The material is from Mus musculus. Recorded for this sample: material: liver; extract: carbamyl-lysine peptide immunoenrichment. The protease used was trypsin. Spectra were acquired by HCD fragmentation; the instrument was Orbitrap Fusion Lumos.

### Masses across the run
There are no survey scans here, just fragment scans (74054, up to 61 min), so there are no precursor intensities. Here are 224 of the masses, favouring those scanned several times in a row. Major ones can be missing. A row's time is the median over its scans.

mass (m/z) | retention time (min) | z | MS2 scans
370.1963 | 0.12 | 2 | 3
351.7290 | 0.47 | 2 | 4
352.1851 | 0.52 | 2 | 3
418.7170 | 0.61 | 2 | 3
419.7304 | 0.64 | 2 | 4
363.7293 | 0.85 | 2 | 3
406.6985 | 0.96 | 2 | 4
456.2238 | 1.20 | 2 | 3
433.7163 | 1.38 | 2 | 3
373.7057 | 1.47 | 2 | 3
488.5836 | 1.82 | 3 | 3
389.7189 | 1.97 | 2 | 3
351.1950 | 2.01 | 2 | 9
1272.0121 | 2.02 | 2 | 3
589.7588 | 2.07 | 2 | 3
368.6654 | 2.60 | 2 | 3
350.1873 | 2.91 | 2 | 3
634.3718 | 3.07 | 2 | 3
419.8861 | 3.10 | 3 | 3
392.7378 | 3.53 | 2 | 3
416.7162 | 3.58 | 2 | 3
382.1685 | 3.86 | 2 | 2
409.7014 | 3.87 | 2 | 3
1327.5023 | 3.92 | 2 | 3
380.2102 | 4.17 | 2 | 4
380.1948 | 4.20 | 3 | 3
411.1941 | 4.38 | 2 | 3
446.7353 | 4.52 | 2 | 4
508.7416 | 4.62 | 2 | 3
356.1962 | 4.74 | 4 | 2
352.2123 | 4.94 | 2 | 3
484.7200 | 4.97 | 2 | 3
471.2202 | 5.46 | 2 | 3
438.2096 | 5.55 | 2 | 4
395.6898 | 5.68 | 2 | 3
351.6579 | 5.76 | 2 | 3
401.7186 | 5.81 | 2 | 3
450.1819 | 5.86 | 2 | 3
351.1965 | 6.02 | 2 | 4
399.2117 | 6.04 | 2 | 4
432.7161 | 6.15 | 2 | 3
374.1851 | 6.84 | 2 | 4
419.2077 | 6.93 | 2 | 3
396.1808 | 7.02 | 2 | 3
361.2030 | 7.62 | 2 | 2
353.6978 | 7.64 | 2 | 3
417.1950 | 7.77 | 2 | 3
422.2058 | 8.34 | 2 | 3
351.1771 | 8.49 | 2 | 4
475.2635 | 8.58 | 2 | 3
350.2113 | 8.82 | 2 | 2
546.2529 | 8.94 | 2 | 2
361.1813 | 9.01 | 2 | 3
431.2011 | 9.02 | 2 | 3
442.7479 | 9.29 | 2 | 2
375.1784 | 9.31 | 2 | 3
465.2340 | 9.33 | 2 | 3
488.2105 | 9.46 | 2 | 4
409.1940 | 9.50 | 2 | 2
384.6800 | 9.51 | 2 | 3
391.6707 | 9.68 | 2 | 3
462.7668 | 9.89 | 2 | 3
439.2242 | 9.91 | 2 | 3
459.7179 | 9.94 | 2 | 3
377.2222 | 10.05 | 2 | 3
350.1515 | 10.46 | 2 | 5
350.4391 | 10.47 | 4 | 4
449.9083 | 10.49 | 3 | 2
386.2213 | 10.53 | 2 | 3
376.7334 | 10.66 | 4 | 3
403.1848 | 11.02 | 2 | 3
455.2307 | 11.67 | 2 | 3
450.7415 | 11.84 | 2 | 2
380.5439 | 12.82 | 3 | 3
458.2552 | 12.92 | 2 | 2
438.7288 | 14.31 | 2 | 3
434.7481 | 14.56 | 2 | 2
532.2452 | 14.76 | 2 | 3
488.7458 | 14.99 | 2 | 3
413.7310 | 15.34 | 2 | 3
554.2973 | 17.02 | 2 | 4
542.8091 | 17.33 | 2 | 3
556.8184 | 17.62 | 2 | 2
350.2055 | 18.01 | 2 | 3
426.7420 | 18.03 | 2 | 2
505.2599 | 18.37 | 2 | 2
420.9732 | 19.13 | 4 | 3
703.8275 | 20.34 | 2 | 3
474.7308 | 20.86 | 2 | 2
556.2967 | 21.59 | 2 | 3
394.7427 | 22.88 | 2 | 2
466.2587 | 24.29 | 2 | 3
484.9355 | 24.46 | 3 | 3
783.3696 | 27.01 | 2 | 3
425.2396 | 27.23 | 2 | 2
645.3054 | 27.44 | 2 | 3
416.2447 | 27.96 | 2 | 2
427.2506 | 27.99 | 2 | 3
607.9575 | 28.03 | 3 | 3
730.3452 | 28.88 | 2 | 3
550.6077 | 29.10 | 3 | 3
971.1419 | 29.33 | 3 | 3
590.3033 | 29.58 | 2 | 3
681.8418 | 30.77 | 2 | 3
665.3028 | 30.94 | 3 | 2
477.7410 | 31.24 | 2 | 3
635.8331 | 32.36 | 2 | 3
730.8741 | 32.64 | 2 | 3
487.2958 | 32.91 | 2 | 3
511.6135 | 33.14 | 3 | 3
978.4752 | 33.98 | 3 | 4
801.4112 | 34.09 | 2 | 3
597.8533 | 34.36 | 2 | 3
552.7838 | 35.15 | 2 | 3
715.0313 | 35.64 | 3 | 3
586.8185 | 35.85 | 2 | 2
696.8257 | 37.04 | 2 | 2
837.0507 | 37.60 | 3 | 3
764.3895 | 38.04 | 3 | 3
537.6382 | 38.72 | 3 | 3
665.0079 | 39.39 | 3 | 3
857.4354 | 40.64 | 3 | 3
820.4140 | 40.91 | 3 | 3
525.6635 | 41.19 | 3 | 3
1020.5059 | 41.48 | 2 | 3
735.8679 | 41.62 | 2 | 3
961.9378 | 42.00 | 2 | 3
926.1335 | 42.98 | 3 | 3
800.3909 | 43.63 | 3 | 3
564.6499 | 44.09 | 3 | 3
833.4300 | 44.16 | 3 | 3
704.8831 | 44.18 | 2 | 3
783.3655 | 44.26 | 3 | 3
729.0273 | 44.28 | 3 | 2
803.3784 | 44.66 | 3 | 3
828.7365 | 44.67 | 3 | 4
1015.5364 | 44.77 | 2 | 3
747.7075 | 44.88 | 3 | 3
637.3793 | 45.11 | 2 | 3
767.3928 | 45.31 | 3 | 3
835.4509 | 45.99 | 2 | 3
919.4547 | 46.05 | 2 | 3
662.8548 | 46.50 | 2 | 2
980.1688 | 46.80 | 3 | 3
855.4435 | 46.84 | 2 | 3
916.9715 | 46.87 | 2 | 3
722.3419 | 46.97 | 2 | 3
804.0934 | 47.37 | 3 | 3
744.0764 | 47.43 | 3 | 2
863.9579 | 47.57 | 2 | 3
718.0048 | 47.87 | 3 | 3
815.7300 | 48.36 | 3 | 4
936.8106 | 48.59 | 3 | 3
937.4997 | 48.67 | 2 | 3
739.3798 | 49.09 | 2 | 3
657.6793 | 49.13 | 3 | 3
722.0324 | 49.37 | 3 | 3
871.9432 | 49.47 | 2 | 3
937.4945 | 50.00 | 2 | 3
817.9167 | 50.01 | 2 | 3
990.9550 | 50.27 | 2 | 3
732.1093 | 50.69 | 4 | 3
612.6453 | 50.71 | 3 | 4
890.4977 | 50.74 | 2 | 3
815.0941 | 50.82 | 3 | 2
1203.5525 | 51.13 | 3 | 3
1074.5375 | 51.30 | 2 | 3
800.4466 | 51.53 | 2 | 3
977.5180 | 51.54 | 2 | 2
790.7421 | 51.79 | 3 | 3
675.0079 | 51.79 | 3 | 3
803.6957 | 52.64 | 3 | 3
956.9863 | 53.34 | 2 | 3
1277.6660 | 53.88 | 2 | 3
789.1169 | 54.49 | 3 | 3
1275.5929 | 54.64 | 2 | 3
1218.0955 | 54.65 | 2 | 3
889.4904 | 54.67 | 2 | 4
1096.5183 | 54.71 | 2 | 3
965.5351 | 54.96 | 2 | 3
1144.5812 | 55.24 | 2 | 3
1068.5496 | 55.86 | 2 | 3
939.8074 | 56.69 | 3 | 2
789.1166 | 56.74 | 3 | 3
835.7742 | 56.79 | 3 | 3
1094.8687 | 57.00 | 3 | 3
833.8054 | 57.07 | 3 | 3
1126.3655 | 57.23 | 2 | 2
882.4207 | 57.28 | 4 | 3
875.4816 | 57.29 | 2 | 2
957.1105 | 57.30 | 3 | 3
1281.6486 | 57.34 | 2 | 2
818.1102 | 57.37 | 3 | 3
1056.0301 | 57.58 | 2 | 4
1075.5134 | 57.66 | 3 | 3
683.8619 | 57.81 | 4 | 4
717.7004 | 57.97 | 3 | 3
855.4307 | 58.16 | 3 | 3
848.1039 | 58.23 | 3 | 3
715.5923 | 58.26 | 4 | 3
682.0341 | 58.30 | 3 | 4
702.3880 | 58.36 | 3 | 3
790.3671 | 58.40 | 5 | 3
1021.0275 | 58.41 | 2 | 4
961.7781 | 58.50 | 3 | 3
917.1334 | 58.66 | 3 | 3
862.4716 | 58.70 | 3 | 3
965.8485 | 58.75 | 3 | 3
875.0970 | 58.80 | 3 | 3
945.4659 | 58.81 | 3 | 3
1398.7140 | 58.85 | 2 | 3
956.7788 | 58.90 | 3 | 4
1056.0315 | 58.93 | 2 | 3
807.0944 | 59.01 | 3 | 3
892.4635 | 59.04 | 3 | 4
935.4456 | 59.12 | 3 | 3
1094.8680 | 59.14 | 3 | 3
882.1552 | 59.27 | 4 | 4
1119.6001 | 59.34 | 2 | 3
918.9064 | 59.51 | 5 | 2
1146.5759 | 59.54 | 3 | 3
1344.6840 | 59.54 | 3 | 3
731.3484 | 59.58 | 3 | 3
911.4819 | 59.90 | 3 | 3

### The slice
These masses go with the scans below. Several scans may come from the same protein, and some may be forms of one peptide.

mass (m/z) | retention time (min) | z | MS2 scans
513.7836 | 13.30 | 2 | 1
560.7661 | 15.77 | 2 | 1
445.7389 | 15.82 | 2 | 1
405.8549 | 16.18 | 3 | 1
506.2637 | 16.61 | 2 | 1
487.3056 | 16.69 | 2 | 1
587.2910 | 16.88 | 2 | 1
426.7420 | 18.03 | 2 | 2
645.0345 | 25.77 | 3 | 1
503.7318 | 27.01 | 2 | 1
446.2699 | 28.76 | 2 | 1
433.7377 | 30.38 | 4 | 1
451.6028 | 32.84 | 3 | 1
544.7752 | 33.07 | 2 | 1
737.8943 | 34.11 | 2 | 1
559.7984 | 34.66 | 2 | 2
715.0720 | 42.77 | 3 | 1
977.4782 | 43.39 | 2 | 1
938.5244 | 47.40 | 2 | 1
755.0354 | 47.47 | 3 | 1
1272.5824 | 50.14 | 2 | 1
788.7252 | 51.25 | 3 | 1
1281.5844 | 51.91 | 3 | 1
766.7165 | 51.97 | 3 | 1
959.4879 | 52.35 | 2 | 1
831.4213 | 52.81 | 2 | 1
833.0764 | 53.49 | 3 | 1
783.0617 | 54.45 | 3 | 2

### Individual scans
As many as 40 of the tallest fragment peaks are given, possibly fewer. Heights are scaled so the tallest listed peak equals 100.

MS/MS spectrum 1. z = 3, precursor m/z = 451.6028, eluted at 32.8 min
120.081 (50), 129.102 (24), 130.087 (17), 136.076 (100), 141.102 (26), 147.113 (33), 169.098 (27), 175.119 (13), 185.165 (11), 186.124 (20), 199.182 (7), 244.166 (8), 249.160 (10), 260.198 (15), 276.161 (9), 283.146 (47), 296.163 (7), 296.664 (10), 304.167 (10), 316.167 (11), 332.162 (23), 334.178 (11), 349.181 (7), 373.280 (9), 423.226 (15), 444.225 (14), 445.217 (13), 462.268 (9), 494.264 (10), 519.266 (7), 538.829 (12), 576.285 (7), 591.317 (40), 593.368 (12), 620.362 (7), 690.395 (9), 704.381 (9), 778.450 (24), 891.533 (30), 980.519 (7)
Best match: IYK(cam)IGQGYLIK
Posterior probability: 70%
Next best: something else (30%)
Explained peaks:
m/z 129.102: y1-H2O
m/z 130.087: y1-NH3
m/z 136.076: immonium Y
m/z 147.113: y1
m/z 249.160: a2
m/z 260.198: y2
m/z 334.178: internal-GYL
m/z 373.280: y3
m/z 462.268: b3
m/z 538.829: y9 2+
m/z 593.368: y5
m/z 620.362: y10 2+
m/z 778.450: y7
m/z 891.533: y8
m/z 980.519: b8

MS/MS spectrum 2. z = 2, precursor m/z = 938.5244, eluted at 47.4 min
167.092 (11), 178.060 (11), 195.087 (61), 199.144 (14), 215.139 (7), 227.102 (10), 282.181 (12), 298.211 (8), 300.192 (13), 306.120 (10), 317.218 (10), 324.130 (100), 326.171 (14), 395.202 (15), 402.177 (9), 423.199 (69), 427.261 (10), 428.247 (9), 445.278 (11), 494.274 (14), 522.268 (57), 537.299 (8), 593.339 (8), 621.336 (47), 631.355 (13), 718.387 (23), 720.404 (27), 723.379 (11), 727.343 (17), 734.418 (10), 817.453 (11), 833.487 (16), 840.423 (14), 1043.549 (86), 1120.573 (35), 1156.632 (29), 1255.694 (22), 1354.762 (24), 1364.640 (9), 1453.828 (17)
Best match: GHEVVVVIPEVSWQLGK
Posterior probability: 99%
Explained peaks:
m/z 167.092: a2
m/z 195.087: b2
m/z 199.144: internal-VV
m/z 227.102: internal-PE
m/z 298.211: internal-VVV
m/z 300.192: y3-NH3
m/z 306.120: b3-H2O
m/z 317.218: y3
m/z 324.130: b3
m/z 326.171: internal-PEV
m/z 395.202: a4
m/z 402.177: internal-SWQ
m/z 423.199: b4
m/z 428.247: y4-NH3
m/z 445.278: y4
m/z 494.274: a5
m/z 522.268: b5
m/z 593.339: a6
m/z 621.336: b6
m/z 631.355: y5
m/z 718.387: y6
m/z 720.404: b7
m/z 727.343: internal-PEVSWQ
m/z 817.453: y7
m/z 833.487: b8
m/z 1043.549: y9
m/z 1156.632: y10
m/z 1255.694: y11
m/z 1354.762: y12
m/z 1453.828: y13

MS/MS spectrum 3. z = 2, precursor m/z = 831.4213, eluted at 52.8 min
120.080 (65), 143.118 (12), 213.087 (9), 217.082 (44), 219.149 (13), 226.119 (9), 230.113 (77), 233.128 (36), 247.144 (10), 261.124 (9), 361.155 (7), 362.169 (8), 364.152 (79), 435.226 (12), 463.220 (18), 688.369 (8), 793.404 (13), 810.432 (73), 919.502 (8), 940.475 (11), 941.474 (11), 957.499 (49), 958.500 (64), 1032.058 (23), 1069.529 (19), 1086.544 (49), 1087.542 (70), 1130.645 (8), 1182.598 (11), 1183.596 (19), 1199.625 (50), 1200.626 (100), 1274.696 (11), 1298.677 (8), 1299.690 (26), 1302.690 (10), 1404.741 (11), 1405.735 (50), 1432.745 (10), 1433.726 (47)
Best match: TDFVLEFPRPVMPN
Posterior probability: 99%
Explained peaks:
m/z 120.080: immonium F
m/z 213.087: y2-NH3
m/z 217.082: b2
m/z 219.149: internal-FV-CO
m/z 230.113: y2
m/z 247.144: internal-FV
m/z 361.155: y3
m/z 362.169: internal-DFV
m/z 364.152: b3
m/z 435.226: a4
m/z 463.220: b4
m/z 793.404: y7-NH3
m/z 810.432: y7
m/z 940.475: y8-NH3
m/z 941.474: y8-NH3 13C
m/z 957.499: y8
m/z 1086.544: y9
m/z 1182.598: y10-NH3
m/z 1199.625: y10
m/z 1404.741: a12
m/z 1432.745: b12

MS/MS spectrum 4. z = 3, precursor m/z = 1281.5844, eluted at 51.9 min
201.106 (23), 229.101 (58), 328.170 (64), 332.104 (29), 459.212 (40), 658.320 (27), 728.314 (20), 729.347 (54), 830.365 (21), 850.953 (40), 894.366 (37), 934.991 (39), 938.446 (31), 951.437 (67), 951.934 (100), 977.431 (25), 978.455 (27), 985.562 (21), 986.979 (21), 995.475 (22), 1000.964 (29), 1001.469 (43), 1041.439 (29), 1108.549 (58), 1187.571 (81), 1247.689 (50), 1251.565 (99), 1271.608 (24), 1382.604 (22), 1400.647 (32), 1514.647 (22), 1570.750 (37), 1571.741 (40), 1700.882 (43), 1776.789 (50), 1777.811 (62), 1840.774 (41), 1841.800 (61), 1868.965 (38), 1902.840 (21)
Best match: AFITHSGSHGIYEGIC(cam)NGVPMVMMPLFGDQM(ox)DNAK as its M+2 isotope
Posterior probability: 85%
Next best: something else (15%)
Explained peaks:
m/z 201.106: b2-H2O
m/z 328.170: internal-VPM
m/z 332.104: internal-C(cam)NG
m/z 459.212: internal-PMVM
m/z 658.320: internal-PLFGDQ
m/z 729.347: b14 2+
m/z 830.365: y8-CH4SO
m/z 894.366: y8
m/z 938.446: b9
m/z 951.437: b18 2+
m/z 951.934: b18 2+ 13C
m/z 977.431: y9-CH4SO
m/z 995.475: b10
m/z 1000.964: b19 2+
m/z 1001.469: b19 2+ 13C
m/z 1041.439: y9
m/z 1108.549: b11
m/z 1187.571: y11-CH4SO
m/z 1251.565: y11
m/z 1271.608: b12
m/z 1382.604: y12
m/z 1400.647: b13
m/z 1570.750: b15
m/z 1571.741: b15 13C
m/z 1840.774: y16

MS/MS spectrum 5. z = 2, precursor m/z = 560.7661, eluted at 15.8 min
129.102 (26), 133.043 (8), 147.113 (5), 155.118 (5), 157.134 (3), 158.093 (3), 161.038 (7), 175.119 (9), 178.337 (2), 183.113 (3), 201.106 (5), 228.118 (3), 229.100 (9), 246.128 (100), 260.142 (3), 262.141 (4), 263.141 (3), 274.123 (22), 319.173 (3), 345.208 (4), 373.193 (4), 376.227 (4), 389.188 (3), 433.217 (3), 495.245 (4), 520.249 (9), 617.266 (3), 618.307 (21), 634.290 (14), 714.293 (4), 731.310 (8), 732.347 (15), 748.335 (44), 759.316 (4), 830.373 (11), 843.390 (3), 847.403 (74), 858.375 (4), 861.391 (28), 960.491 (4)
Best match: MKENPMTNR
Posterior probability: 99%
Explained peaks:
m/z 158.093: y1-NH3
m/z 175.119: y1
m/z 260.142: b2
m/z 389.188: b3
m/z 495.245: y8 2+
m/z 618.307: y5
m/z 714.293: b6-NH3
m/z 731.310: b6
m/z 732.347: y6
m/z 843.390: y7-H2O
m/z 861.391: y7

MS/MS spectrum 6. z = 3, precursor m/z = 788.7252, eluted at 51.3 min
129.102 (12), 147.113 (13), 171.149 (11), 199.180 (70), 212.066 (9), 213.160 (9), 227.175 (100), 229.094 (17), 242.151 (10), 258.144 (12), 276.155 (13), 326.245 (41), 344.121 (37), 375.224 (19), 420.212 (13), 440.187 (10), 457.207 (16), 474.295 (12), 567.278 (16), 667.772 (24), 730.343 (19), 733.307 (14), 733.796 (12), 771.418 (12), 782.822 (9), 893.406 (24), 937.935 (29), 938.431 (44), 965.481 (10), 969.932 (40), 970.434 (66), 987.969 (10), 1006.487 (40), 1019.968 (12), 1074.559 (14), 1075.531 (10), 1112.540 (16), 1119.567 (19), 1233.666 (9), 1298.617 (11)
Best match: LLVVPM(ox)DGSHWFTMQMVVEK as its M+1 isotope
Posterior probability: 75%
Next best: LLVVP(ox)MDGSHWFTMQMVVEK as its M+1 isotope (25%)
Same sequence; the site is what is uncertain.
Explained peaks, taking the likeliest candidate:
m/z 129.102: y1-H2O
m/z 147.113: y1
m/z 199.180: a2
m/z 213.160: internal-LV
m/z 227.175: b2
m/z 258.144: y2-H2O
m/z 276.155: y2
m/z 326.245: b3
m/z 375.224: y3
m/z 474.295: y4
m/z 937.935: y16-CH4SO 2+
m/z 938.431: y16-CH4SO 2+ 13C
m/z 965.481: y8
m/z 969.932: y16 2+
m/z 970.434: y16 2+ 13C
m/z 1112.540: y9
m/z 1298.617: y10

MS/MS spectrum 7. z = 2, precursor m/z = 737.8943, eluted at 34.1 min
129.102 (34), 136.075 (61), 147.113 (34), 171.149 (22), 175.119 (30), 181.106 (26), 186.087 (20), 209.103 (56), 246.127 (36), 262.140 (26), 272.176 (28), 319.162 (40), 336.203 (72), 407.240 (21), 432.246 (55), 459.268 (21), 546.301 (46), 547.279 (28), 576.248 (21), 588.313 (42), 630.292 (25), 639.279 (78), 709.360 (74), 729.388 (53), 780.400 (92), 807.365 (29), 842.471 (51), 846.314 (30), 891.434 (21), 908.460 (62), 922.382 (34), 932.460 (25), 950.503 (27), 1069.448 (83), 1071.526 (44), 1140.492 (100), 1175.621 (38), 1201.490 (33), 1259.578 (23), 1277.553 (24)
Best match: WLPQNDLLGH(cam)PK
Posterior probability: 15%
Next best: WIPQNDLLGH(cam)PK (15%); something else (70%)
Mass alone cannot separate the I and L versions.
Explained peaks, taking the likeliest candidate:
m/z 129.102: y1-H2O
m/z 147.113: y1
m/z 272.176: a2
m/z 588.313: y10 2+
m/z 729.388: precursor-NH3 2+
m/z 950.503: y8
m/z 1175.621: y10

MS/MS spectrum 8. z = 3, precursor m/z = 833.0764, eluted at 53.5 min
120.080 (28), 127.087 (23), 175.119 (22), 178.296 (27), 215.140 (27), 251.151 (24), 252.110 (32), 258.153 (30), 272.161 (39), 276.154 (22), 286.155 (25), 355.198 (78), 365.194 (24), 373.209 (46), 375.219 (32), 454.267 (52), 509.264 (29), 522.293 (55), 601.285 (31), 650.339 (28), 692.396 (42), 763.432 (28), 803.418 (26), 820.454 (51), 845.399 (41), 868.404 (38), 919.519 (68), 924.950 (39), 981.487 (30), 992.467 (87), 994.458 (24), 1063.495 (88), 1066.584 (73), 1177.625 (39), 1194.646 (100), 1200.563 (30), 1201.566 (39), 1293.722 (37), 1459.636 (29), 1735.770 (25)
Best match: VWNHLIYIEEHAFC(cam)SYFLR
Posterior probability: 90%
Explained peaks:
m/z 120.080: immonium F
m/z 175.119: y1
m/z 286.155: b2
m/z 365.194: internal-NHL
m/z 373.209: b6-H2O 2+
m/z 650.339: b5
m/z 763.432: b6
m/z 845.399: y6
m/z 992.467: y7
m/z 1063.495: y8
m/z 1200.563: y9
m/z 1201.566: y9 13C
Probably mixed in: SALTVQFVQGIFVEK (2+), giving b3 272.161, y2 276.154, y4 522.293, y6 692.396, y7 820.454, y8 919.519, y10 1194.646, y11 1293.722

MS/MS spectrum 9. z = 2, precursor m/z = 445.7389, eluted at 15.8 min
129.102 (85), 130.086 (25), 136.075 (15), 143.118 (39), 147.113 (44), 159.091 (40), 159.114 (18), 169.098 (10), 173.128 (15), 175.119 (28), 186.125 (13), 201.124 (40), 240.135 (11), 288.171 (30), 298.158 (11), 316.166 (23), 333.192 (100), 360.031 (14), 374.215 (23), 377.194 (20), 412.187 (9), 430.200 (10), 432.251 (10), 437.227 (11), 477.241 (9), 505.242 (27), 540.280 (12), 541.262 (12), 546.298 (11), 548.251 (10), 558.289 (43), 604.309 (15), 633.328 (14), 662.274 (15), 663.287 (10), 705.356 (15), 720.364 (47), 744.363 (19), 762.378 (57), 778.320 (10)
Best match: KGTVGDWK
Posterior probability: 90%
Next best: KGISGDWK (5%)
The fragments do not clearly separate these candidates.
Explained peaks, taking the likeliest candidate:
m/z 129.102: y1-H2O
m/z 130.086: y1-NH3
m/z 147.113: y1
m/z 159.091: immonium W
m/z 169.098: b2-NH3
m/z 173.128: internal-TV-CO
m/z 186.125: b2
m/z 201.124: internal-TV
m/z 316.166: y2-NH3
m/z 333.192: y2
m/z 437.227: precursor-NH3 2+
m/z 505.242: y4
m/z 540.280: b6-H2O
m/z 541.262: b6-NH3
m/z 558.289: b6
m/z 604.309: y5
m/z 705.356: y6
m/z 744.363: b7
m/z 762.378: y7

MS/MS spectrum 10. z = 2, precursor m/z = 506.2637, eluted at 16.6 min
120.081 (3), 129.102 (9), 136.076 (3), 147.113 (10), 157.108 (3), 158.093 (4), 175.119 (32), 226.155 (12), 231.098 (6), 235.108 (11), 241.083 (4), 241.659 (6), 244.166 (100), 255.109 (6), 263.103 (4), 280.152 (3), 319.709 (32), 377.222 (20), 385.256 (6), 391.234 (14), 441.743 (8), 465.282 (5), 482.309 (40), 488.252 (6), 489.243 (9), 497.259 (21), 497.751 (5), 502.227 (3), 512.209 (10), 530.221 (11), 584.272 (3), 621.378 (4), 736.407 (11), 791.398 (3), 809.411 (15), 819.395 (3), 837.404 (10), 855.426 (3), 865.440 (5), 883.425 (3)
Best match: EEDRPPLR
Posterior probability: 98%
Explained peaks:
m/z 157.108: y1-H2O
m/z 158.093: y1-NH3
m/z 175.119: y1
m/z 231.098: a2
m/z 241.083: b2-H2O
m/z 241.659: y4 2+
m/z 319.709: y5 2+
m/z 377.222: y6 2+
m/z 385.256: y3
m/z 441.743: y7 2+
m/z 465.282: y4-NH3
m/z 482.309: y4
m/z 497.259: precursor-H2O 2+
m/z 497.751: precursor-NH3 2+
m/z 502.227: a4
m/z 512.209: b4-H2O
m/z 530.221: b4
m/z 621.378: y5-NH3
m/z 736.407: y6-NH3
m/z 809.411: a7
m/z 819.395: b7-H2O
m/z 837.404: b7

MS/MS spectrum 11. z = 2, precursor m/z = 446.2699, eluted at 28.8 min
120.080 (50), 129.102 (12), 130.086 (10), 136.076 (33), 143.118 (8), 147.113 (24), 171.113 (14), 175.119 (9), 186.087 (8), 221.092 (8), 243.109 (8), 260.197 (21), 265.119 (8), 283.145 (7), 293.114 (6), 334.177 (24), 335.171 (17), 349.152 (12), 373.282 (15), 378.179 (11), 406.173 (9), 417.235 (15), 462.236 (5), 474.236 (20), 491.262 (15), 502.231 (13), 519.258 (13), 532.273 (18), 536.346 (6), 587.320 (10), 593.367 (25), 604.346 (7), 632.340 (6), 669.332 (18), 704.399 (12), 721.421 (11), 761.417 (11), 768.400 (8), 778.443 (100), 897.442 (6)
Best match: IGQGYLIK
Posterior probability: 99%
Explained peaks:
m/z 129.102: y1-H2O
m/z 130.086: y1-NH3
m/z 136.076: immonium Y
m/z 143.118: a2
m/z 147.113: y1
m/z 171.113: b2
m/z 186.087: internal-GQ
m/z 221.092: internal-GY
m/z 243.109: internal-GQG
m/z 260.197: y2
m/z 334.177: internal-GYL
m/z 349.152: internal-QGY
m/z 373.282: y3
m/z 406.173: internal-GQGY
m/z 462.236: internal-QGYL
m/z 491.262: a5
m/z 502.231: b5-NH3
m/z 519.258: b5
m/z 536.346: y4
m/z 593.367: y5
m/z 604.346: a6
m/z 632.340: b6
m/z 704.399: y6-NH3
m/z 721.421: y6
m/z 761.417: y7-NH3
m/z 778.443: y7

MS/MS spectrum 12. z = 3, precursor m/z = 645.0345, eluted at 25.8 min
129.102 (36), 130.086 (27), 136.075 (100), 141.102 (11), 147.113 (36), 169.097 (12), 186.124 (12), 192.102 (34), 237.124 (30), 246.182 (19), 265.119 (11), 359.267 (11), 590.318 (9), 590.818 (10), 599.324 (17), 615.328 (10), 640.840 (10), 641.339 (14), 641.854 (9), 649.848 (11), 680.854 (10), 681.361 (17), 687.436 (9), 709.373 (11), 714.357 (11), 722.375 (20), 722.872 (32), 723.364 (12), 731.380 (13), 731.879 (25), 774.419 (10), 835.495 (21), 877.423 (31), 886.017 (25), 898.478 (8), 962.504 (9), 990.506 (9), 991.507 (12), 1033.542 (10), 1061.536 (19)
Best match: YTGTRPSNLAK(cam)NTILVK
Posterior probability: 90%
Explained peaks:
m/z 129.102: y1-H2O
m/z 130.086: y1-NH3
m/z 136.075: immonium Y
m/z 147.113: y1
m/z 237.124: a2
m/z 246.182: y2
m/z 265.119: b2
m/z 359.267: y3
m/z 615.328: b11-NH3 2+
m/z 680.854: b12 2+
m/z 681.361: b12 2+ 13C
m/z 687.436: y6
m/z 722.375: b13-H2O 2+
m/z 722.872: b13-NH3 2+
m/z 731.380: b13 2+
m/z 877.423: b8
m/z 962.504: a9
m/z 990.506: b9
m/z 1033.542: a10
m/z 1061.536: b10

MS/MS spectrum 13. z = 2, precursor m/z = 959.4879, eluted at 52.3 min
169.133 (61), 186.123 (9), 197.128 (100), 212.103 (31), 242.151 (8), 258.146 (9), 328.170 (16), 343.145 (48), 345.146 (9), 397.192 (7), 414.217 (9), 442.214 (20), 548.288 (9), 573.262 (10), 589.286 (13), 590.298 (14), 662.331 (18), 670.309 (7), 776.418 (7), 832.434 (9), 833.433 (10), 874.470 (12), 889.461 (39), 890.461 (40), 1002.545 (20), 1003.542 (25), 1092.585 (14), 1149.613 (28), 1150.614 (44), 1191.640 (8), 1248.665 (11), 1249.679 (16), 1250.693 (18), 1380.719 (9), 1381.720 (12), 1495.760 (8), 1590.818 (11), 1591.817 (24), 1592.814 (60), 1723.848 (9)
Best match: PVMPNMVFIGGINC(cam)LQK
Posterior probability: 98%
Explained peaks:
m/z 169.133: a2
m/z 197.128: b2
m/z 212.103: internal-PN
m/z 242.151: internal-LQ
m/z 258.146: y2-NH3
m/z 328.170: b3
m/z 343.145: internal-MPN
m/z 442.214: internal-VMPN
m/z 548.288: y4
m/z 589.286: internal-PNMVF
m/z 662.331: y5
m/z 670.309: b6
m/z 832.434: y7
m/z 889.461: y8
m/z 890.461: y8 13C
m/z 1002.545: y9
m/z 1003.542: y9 13C
m/z 1149.613: y10
m/z 1590.818: y14

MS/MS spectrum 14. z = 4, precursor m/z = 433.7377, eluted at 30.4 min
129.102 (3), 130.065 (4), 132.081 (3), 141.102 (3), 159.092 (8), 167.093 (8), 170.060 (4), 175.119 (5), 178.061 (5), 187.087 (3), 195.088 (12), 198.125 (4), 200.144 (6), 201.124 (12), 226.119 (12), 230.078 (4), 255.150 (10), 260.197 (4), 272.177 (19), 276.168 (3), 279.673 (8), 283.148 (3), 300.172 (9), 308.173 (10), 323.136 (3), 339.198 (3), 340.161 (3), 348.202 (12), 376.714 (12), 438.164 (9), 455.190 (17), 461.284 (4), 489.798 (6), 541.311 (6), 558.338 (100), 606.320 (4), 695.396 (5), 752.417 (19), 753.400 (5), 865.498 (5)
Best match: WLPQNDLLGHPK(cam)TR
Posterior probability: 65%
Next best: WIPQNDLLGHPK(cam)TR (20%)
Mass alone cannot separate the I and L versions.
Explained peaks, taking the likeliest candidate:
m/z 159.092: immonium W
m/z 167.093: internal-GH-CO
m/z 175.119: y1
m/z 195.088: internal-GH
m/z 198.125: internal-PQ-CO
m/z 226.119: internal-PQ
m/z 230.078: internal-ND
m/z 272.177: a2
m/z 276.168: y2
m/z 279.673: y4 2+
m/z 300.172: b2
m/z 308.173: internal-LGH
m/z 339.198: y5-H2O 2+
m/z 340.161: internal-PQN
m/z 348.202: y5 2+
m/z 376.714: y6 2+
m/z 455.190: internal-PQND
m/z 461.284: y3
m/z 489.798: y8 2+
m/z 541.311: y4-NH3
m/z 558.338: y4
m/z 695.396: y5
m/z 752.417: y6
m/z 865.498: y7

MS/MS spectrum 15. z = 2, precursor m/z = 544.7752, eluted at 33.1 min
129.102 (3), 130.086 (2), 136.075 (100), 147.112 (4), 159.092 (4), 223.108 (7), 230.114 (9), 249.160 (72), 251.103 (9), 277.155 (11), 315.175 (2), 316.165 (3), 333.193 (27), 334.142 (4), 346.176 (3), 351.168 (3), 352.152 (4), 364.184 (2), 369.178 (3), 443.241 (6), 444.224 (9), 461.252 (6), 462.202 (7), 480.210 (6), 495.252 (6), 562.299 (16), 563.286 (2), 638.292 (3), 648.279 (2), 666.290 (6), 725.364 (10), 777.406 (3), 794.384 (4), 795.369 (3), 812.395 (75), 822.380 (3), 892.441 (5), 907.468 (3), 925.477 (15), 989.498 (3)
Best match: YLSYTQWK
Posterior probability: 99%
Explained peaks:
m/z 129.102: y1-H2O
m/z 130.086: y1-NH3
m/z 136.075: immonium Y
m/z 147.112: y1
m/z 159.092: immonium W
m/z 223.108: internal-SY-CO
m/z 230.114: internal-TQ
m/z 249.160: a2
m/z 251.103: internal-SY
m/z 277.155: b2
m/z 316.165: y2-NH3
m/z 333.193: y2
m/z 334.142: internal-SYT-H2O
m/z 346.176: b3-H2O
m/z 352.152: internal-SYT
m/z 364.184: b3
m/z 443.241: y3-H2O
m/z 444.224: y3-NH3
m/z 461.252: y3
m/z 480.210: internal-SYTQ
m/z 562.299: y4
m/z 725.364: y5
m/z 794.384: y6-H2O
m/z 795.369: y6-NH3
m/z 812.395: y6
m/z 907.468: y7-H2O
m/z 925.477: y7

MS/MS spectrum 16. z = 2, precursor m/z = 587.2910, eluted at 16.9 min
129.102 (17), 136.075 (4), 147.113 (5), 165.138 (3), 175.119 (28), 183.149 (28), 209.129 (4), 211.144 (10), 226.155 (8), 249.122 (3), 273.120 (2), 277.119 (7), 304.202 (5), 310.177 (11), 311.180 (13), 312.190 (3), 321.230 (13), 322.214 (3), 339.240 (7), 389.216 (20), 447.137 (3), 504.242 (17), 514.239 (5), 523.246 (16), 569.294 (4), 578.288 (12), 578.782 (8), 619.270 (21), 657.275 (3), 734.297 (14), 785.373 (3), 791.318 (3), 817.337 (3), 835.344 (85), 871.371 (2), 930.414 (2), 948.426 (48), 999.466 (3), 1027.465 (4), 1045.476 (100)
Best match: KPITDDDVDR
Posterior probability: 99%
Explained peaks:
m/z 175.119: y1
m/z 183.149: internal-PI-CO
m/z 209.129: b2-NH3
m/z 211.144: internal-PI
m/z 226.155: b2
m/z 273.120: y2-NH3
m/z 312.190: internal-PIT
m/z 321.230: b3-H2O
m/z 322.214: b3-NH3
m/z 339.240: b3
m/z 389.216: y3
m/z 447.137: internal-TDDD
m/z 504.242: y4
m/z 514.239: y9-H2O 2+
m/z 523.246: y9 2+
m/z 578.288: precursor-H2O 2+
m/z 578.782: precursor-NH3 2+
m/z 619.270: y5
m/z 657.275: internal-PITDDD
m/z 734.297: y6
m/z 785.373: b7
m/z 817.337: y7-H2O
m/z 835.344: y7
m/z 930.414: y8-H2O
m/z 948.426: y8
m/z 999.466: b9
m/z 1027.465: y9-H2O
m/z 1045.476: y9

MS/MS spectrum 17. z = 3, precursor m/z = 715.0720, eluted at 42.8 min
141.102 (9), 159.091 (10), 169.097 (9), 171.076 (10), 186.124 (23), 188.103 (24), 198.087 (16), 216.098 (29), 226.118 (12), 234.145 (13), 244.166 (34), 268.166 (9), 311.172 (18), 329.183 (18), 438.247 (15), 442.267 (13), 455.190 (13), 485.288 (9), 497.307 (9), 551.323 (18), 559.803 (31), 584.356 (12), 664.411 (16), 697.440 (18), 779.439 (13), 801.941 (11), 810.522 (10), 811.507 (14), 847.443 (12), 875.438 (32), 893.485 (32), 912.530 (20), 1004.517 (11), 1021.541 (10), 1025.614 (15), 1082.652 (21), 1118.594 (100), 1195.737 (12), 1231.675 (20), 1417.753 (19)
Best match: NTILVK(cam)WLPQNDLLGHPK
Posterior probability: 90%
Explained peaks:
m/z 159.091: immonium W
m/z 188.103: a2
m/z 198.087: b2-H2O
m/z 216.098: b2
m/z 226.118: internal-PQ
m/z 244.166: y2
m/z 311.172: b3-H2O
m/z 329.183: b3
m/z 438.247: y4
m/z 442.267: b4
m/z 455.190: internal-PQND
m/z 485.288: internal-K(cam)WL
m/z 551.323: y5
m/z 559.803: y10 2+
m/z 584.356: internal-LVK(cam)W
m/z 664.411: y6
m/z 779.439: y7
m/z 801.941: y13 2+
m/z 893.485: y8
m/z 912.530: b7
m/z 1004.517: y9-NH3
m/z 1021.541: y9
m/z 1025.614: b8
m/z 1118.594: y10
m/z 1231.675: y11
m/z 1417.753: y12

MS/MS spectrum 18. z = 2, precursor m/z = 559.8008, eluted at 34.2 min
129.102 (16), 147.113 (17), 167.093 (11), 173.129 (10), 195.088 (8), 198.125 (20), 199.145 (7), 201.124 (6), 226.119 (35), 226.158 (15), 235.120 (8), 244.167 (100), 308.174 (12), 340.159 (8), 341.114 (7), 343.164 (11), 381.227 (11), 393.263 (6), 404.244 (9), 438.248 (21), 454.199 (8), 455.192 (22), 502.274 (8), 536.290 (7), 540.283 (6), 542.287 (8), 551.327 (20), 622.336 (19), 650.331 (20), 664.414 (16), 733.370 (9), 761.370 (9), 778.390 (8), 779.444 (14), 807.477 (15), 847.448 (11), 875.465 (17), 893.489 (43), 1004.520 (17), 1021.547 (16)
Compared with scan 17, this peptide measures about 1024.61 Da lighter. The peaks in common include scan 17's y2, y4, y5, y6, y7, y8 and y9.
Best match: PQNDLLGHPK
Posterior probability: 99%
Explained peaks:
m/z 129.102: y1-H2O
m/z 147.113: y1
m/z 167.093: internal-GH-CO
m/z 195.088: internal-GH
m/z 198.125: a2
m/z 226.119: b2
m/z 226.158: y2-H2O
m/z 235.120: internal-HP
m/z 244.167: y2
m/z 308.174: internal-LGH
m/z 340.159: b3
m/z 343.164: internal-NDL
m/z 381.227: y3
m/z 438.248: y4
m/z 455.192: b4
m/z 502.274: y9-H2O 2+
m/z 551.327: y5
m/z 664.414: y6
m/z 779.444: y7
m/z 875.465: y8-H2O
m/z 893.489: y8
m/z 1004.520: y9-NH3
m/z 1021.547: y9

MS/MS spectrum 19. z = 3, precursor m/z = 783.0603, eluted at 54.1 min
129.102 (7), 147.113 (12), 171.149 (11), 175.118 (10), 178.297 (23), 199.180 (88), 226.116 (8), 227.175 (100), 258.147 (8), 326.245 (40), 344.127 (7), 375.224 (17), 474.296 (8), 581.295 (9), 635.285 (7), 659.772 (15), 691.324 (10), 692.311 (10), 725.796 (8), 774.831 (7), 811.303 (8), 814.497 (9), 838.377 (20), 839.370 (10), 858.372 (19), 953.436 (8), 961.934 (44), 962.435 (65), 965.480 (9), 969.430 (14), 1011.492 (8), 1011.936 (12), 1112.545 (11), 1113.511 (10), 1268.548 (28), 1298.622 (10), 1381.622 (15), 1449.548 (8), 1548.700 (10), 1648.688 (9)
Best match: LLVVPMDGSHWFTMQMVVEK
Posterior probability: 90%
Explained peaks:
m/z 129.102: y1-H2O
m/z 147.113: y1
m/z 199.180: a2
m/z 227.175: b2
m/z 258.147: y2-H2O
m/z 326.245: b3
m/z 344.127: internal-PMD
m/z 375.224: y3
m/z 474.296: y4
m/z 839.370: y14-NH3 2+
m/z 961.934: y16 2+
m/z 962.435: y16 2+ 13C
m/z 965.480: y8
m/z 1112.545: y9
m/z 1298.622: y10

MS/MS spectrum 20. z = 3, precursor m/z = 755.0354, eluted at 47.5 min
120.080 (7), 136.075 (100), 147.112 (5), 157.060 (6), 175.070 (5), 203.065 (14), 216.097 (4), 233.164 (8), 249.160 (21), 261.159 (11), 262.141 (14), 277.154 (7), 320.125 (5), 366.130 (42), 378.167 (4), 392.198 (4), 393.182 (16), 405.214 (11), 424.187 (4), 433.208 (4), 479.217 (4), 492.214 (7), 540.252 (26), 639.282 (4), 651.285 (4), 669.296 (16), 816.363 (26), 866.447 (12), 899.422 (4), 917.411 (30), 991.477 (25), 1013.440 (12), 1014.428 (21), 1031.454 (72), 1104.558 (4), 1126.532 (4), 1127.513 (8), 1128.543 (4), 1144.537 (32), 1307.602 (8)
Best match: no reliable match

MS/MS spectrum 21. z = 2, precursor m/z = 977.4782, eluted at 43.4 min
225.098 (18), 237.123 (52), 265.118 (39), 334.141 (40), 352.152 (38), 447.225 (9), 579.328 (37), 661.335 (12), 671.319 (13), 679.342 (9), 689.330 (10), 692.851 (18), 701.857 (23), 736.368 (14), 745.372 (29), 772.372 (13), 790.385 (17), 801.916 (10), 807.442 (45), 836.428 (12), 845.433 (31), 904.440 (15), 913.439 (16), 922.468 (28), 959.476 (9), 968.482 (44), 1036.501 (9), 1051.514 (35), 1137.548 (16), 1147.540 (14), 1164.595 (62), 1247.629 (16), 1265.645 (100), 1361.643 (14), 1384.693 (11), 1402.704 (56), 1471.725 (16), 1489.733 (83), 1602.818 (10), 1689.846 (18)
Best match: TYSISHTLEDLDREFK
Posterior probability: 99%
Explained peaks:
m/z 225.098: internal-SH
m/z 237.123: a2
m/z 265.118: b2
m/z 334.141: b3-H2O
m/z 352.152: b3
m/z 447.225: b4-H2O
m/z 579.328: y4
m/z 661.335: a6
m/z 671.319: b6-H2O
m/z 689.330: b6
m/z 692.851: y11-H2O 2+
m/z 701.857: y11 2+
m/z 736.368: y12-H2O 2+
m/z 745.372: y12 2+
m/z 772.372: b7-H2O
m/z 790.385: b7
m/z 801.916: y13 2+
m/z 807.442: y6
m/z 836.428: y14-H2O 2+
m/z 845.433: y14 2+
m/z 904.440: b15 2+
m/z 922.468: y7
m/z 968.482: precursor-H2O 2+
m/z 1051.514: y8
m/z 1147.540: b10
m/z 1164.595: y9
m/z 1247.629: y10-H2O
m/z 1265.645: y10
m/z 1384.693: y11-H2O
m/z 1402.704: y11
m/z 1471.725: y12-H2O
m/z 1489.733: y12
m/z 1602.818: y13
m/z 1689.846: y14

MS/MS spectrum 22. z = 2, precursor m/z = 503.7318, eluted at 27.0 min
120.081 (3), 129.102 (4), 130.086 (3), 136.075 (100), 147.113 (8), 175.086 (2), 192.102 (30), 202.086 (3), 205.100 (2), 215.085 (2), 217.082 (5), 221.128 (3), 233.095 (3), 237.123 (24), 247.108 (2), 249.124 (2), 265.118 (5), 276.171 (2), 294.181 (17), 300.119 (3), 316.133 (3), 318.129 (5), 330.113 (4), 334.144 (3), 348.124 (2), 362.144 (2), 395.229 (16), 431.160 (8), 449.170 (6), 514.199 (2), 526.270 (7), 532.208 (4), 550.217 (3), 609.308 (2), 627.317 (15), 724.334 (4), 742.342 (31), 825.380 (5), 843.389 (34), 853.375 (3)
Best match: YTDTMTFK
Posterior probability: 99%
Explained peaks:
m/z 120.081: immonium F
m/z 129.102: y1-H2O
m/z 130.086: y1-NH3
m/z 136.075: immonium Y
m/z 147.113: y1
m/z 205.100: internal-TM-CO
m/z 215.085: internal-TM-H2O
m/z 217.082: internal-TD
m/z 221.128: internal-TF-CO
m/z 233.095: internal-TM
m/z 237.123: a2
m/z 247.108: b2-H2O
m/z 249.124: internal-TF
m/z 265.118: b2
m/z 276.171: y2-H2O
m/z 294.181: y2
m/z 300.119: internal-TDT-H2O
m/z 316.133: internal-TMT-H2O
m/z 318.129: internal-TDT
m/z 330.113: internal-DTM-H2O
m/z 334.144: internal-TMT
m/z 348.124: internal-DTM
m/z 395.229: y3
m/z 449.170: internal-TDTM
m/z 526.270: y4
m/z 609.308: y5-H2O
m/z 627.317: y5
m/z 724.334: y6-H2O
m/z 742.342: y6
m/z 825.380: y7-H2O
m/z 843.389: y7

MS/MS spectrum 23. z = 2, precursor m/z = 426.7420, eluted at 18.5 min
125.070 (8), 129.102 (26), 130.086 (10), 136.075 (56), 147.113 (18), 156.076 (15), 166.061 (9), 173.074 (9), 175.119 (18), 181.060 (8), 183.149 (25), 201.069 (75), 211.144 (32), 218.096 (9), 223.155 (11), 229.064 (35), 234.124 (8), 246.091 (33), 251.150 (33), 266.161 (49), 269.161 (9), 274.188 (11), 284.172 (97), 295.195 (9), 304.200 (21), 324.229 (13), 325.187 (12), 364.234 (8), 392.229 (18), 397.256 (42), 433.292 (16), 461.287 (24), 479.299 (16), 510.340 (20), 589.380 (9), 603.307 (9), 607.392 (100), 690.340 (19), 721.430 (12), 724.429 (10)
Best match: MNPIIHK
Posterior probability: 99%
Explained peaks:
m/z 129.102: y1-H2O
m/z 130.086: y1-NH3
m/z 147.113: y1
m/z 183.149: internal-PI-CO
m/z 211.144: internal-PI
m/z 218.096: a2
m/z 223.155: internal-IH-CO
m/z 229.064: b2-NH3
m/z 246.091: b2
m/z 251.150: internal-IH
m/z 266.161: y2-H2O
m/z 284.172: y2
m/z 304.200: y5 2+
m/z 324.229: internal-PII
m/z 325.187: internal-NPI
m/z 364.234: internal-IIH
m/z 397.256: y3
m/z 461.287: internal-PIIH
m/z 510.340: y4
m/z 607.392: y5
m/z 721.430: y6

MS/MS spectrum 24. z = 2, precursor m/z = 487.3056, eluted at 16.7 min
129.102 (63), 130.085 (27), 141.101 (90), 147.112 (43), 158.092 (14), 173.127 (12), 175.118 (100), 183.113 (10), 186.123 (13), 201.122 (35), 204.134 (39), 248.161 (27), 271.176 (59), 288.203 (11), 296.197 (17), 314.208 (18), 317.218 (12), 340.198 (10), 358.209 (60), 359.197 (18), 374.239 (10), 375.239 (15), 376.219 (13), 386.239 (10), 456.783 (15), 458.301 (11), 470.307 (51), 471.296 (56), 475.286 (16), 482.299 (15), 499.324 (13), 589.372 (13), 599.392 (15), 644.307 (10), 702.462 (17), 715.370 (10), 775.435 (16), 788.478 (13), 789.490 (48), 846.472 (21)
Best match: K(cam)SLLVQTK
Posterior probability: 85%
Next best: (cam)-KSLLVQTK (5%)
Same sequence; the site is what is uncertain.
Explained peaks, taking the likeliest candidate:
m/z 129.102: y1-H2O
m/z 130.085: y1-NH3
m/z 147.112: y1
m/z 248.161: y2
m/z 296.197: internal-SLL-H2O
m/z 314.208: internal-SLL
m/z 358.209: y3-H2O
m/z 376.219: y3
m/z 386.239: b3
m/z 475.286: y4
m/z 482.299: b4-NH3
m/z 499.324: b4
m/z 788.478: y7

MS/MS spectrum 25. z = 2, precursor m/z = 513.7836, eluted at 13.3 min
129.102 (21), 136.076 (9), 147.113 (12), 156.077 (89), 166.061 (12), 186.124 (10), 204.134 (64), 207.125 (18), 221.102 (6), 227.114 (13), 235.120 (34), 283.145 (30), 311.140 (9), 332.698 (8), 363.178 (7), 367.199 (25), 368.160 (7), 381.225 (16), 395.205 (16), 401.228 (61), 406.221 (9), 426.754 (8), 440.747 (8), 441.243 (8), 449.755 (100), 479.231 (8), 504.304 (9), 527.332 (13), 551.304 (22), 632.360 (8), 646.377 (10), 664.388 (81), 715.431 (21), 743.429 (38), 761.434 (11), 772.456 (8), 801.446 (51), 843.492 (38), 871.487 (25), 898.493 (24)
Best match: GAPHLRPAAH
Posterior probability: 99%
Explained peaks:
m/z 156.077: y1
m/z 207.125: internal-PH-CO
m/z 227.114: y2
m/z 235.120: internal-PH
m/z 332.698: y6 2+
m/z 363.178: b4
m/z 395.205: y4
m/z 401.228: y7 2+
m/z 441.243: y8-NH3 2+
m/z 449.755: y8 2+
m/z 504.304: internal-PHLR
m/z 551.304: y5
m/z 632.360: b6
m/z 664.388: y6
m/z 801.446: y7
m/z 843.492: a9
m/z 871.487: b9
m/z 898.493: y8

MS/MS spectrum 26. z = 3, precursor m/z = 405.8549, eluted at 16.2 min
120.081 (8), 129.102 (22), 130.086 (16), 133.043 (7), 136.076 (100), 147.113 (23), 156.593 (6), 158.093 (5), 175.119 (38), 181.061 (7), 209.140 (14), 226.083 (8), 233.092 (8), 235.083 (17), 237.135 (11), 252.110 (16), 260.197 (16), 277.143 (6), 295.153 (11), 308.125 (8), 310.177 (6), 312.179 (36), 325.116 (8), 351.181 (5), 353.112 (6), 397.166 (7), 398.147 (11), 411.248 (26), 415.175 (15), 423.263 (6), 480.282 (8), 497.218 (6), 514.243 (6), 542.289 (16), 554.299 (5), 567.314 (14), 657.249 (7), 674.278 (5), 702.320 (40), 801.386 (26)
Best match: YNHVC(cam)MVHR
Posterior probability: 99%
Explained peaks:
m/z 133.043: immonium C(cam)
m/z 136.076: immonium Y
m/z 156.593: y2 2+
m/z 158.093: y1-NH3
m/z 175.119: y1
m/z 209.140: internal-HV-CO
m/z 237.135: internal-HV
m/z 252.110: internal-NH
m/z 295.153: y2-NH3
m/z 312.179: y2
m/z 351.181: internal-NHV
m/z 397.166: b3-H2O
m/z 398.147: b3-NH3
m/z 411.248: y3
m/z 415.175: b3
m/z 497.218: b4-NH3
m/z 514.243: b4
m/z 542.289: y4
m/z 657.249: b5-NH3
m/z 674.278: b5
m/z 702.320: y5
m/z 801.386: y6

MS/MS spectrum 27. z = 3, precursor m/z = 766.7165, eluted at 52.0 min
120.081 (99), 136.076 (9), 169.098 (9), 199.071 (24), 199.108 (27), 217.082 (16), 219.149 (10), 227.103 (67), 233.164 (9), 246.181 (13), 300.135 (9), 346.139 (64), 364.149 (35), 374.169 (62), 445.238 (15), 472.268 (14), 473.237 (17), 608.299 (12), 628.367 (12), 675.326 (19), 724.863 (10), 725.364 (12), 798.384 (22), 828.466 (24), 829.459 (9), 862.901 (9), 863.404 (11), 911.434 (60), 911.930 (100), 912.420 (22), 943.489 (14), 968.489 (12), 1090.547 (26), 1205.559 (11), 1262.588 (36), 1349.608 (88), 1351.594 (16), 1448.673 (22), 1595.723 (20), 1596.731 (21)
Best match: ESFLPEFVSGDFDSIRPEVK
Posterior probability: 90%
Explained peaks:
m/z 120.081: immonium F
m/z 199.071: b2-H2O
m/z 217.082: b2
m/z 246.181: y2
m/z 346.139: b3-H2O
m/z 364.149: b3
m/z 374.169: internal-PEF
m/z 445.238: internal-SFLP
m/z 472.268: y4
m/z 473.237: internal-PEFV
m/z 628.367: y5
m/z 675.326: y12 2+
m/z 724.863: y13 2+
m/z 725.364: y13 2+ 13C
m/z 798.384: y14 2+
m/z 862.901: y15 2+
m/z 863.404: y15 2+ 13C
m/z 911.434: y16 2+
m/z 911.930: y16 2+ 13C

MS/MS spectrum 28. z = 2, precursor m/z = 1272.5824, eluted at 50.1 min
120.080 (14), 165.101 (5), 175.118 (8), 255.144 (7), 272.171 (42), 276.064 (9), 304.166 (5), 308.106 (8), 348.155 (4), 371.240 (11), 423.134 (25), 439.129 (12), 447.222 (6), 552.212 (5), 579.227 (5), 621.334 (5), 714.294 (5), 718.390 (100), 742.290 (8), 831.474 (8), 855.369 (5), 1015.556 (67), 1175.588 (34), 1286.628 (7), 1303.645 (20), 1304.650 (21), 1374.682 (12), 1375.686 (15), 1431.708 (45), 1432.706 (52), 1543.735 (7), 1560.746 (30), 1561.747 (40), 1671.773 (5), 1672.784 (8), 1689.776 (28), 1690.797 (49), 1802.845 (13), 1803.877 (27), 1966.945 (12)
Best match: GVFC(cam)DYLEEGAQC(cam)PSLPSYVPR
Posterior probability: 99%
Explained peaks:
m/z 120.080: immonium F
m/z 175.118: y1
m/z 255.144: y2-NH3
m/z 272.171: y2
m/z 276.064: internal-C(cam)D
m/z 304.166: b3
m/z 308.106: internal-FC(cam)
m/z 348.155: internal-PSY
m/z 371.240: y3
m/z 423.134: internal-FC(cam)D
m/z 439.129: internal-C(cam)DY
m/z 447.222: internal-PSYV
m/z 552.212: internal-C(cam)DYL
m/z 579.227: b5
m/z 621.334: y5
m/z 714.294: a6
m/z 718.390: y6
m/z 742.290: b6
m/z 831.474: y7
m/z 855.369: b7
m/z 1015.556: y9
m/z 1175.588: y10
m/z 1286.628: y11-NH3
m/z 1303.645: y11
m/z 1304.650: y11 13C
m/z 1374.682: y12
m/z 1375.686: y12 13C
m/z 1431.708: y13
m/z 1432.706: y13 13C
m/z 1543.735: y14-NH3
m/z 1560.746: y14
m/z 1561.747: y14 13C
m/z 1671.773: y15-H2O
m/z 1672.784: y15-H2O 13C
m/z 1689.776: y15

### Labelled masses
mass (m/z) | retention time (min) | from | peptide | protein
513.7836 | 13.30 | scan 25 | GAPHLRPAAH | Ugt1a9 (or a close relative)
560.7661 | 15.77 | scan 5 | MKENPMTNR | Sult1c2
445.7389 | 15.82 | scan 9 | KGTVGDWK | Sult1c2
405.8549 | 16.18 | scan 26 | YNHVC(cam)MVHR | Tdo2
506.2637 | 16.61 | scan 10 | EEDRPPLR | Copb1
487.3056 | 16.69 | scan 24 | K(cam)SLLVQTK (site uncertain) | Rpl3
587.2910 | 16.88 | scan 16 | KPITDDDVDR | Copb1
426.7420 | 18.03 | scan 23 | MNPIIHK | Tdo2
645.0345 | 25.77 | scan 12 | YTGTRPSNLAK(cam)NTILVK | Ugt1a9 (or a close relative)
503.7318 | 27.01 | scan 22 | YTDTMTFK | Ugt1a9
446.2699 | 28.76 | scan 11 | IGQGYLIK | Rpl3
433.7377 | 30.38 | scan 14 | WLPQNDLLGHPK(cam)TR (I or L uncertain) | Ugt1a9 (or a close relative)
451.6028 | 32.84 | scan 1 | IYK(cam)IGQGYLIK (uncertain) | Rpl3, if the peptide is right
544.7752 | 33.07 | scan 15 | YLSYTQWK | Ugt1a9
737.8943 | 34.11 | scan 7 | WLPQNDLLGH(cam)PK (only a guess) | Ugt1a9 (or a close relative), if the peptide is right
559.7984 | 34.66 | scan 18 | PQNDLLGHPK | Ugt1a9 (or a close relative)
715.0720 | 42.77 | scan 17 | NTILVK(cam)WLPQNDLLGHPK | Ugt1a9 (or a close relative)
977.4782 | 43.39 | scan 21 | TYSISHTLEDLDREFK | Ugt1a9
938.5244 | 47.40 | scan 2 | GHEVVVVIPEVSWQLGK | Ugt1a9
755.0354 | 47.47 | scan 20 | no label | -
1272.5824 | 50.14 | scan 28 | GVFC(cam)DYLEEGAQC(cam)PSLPSYVPR | Ugt1a9
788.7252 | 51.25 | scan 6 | LLVVPM(ox)DGSHWFTMQMVVEK as its M+1 isotope (site uncertain) | Ugt1a9
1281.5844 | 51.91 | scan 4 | AFITHSGSHGIYEGIC(cam)NGVPMVMMPLFGDQM(ox)DNAK as its M+2 isotope | Ugt1a9 (or a close relative)
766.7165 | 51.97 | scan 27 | ESFLPEFVSGDFDSIRPEVK | Tpk1
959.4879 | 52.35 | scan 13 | PVMPNMVFIGGINC(cam)LQK | Ugt1a9
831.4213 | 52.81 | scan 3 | TDFVLEFPRPVMPN | Ugt1a9 (or a close relative)
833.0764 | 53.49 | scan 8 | VWNHLIYIEEHAFC(cam)SYFLR | Ugt1a9
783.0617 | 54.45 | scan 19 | LLVVPMDGSHWFTMQMVVEK | Ugt1a9

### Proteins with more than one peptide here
- Scans 2, 3, 4, 6, 8, 12, 13, 14, 15, 17, 18, 19, 21, 22, 25 and 28: 15 peptides of UDP-glucuronosyltransferase 1A9 (Ugt1a9, Q62452). These scans cover residues 26-45, 50-66, 74-97, 169-190, 195-202, 205-223, 253-278, 332-397 and 465-474 of its 528 residues. 7 of the peptides could also come from a close relative. Scan 7 may belong here too.
- Scans 5 and 9: 2 peptides of Sulfotransferase 1C2 (Sult1c2, Q9D939). These scans cover residues 233-241 and 259-266 of its 296 residues.
- Scans 10 and 16: 2 peptides of Coatomer subunit beta (Copb1, Q9JIF7). These scans cover residues 536-543 and 603-612 of its 953 residues.
- Scans 11 and 24: 2 peptides of Large ribosomal subunit protein uL3 (Rpl3, P27659). These scans cover residues 287-294 and 349-356 of its 403 residues. Scan 1 may belong here too.
- Scans 23 and 26: 2 peptides of Tryptophan 2,3-dioxygenase (Tdo2, P48776). These scans cover residues 326-334 and 381-387 of its 406 residues.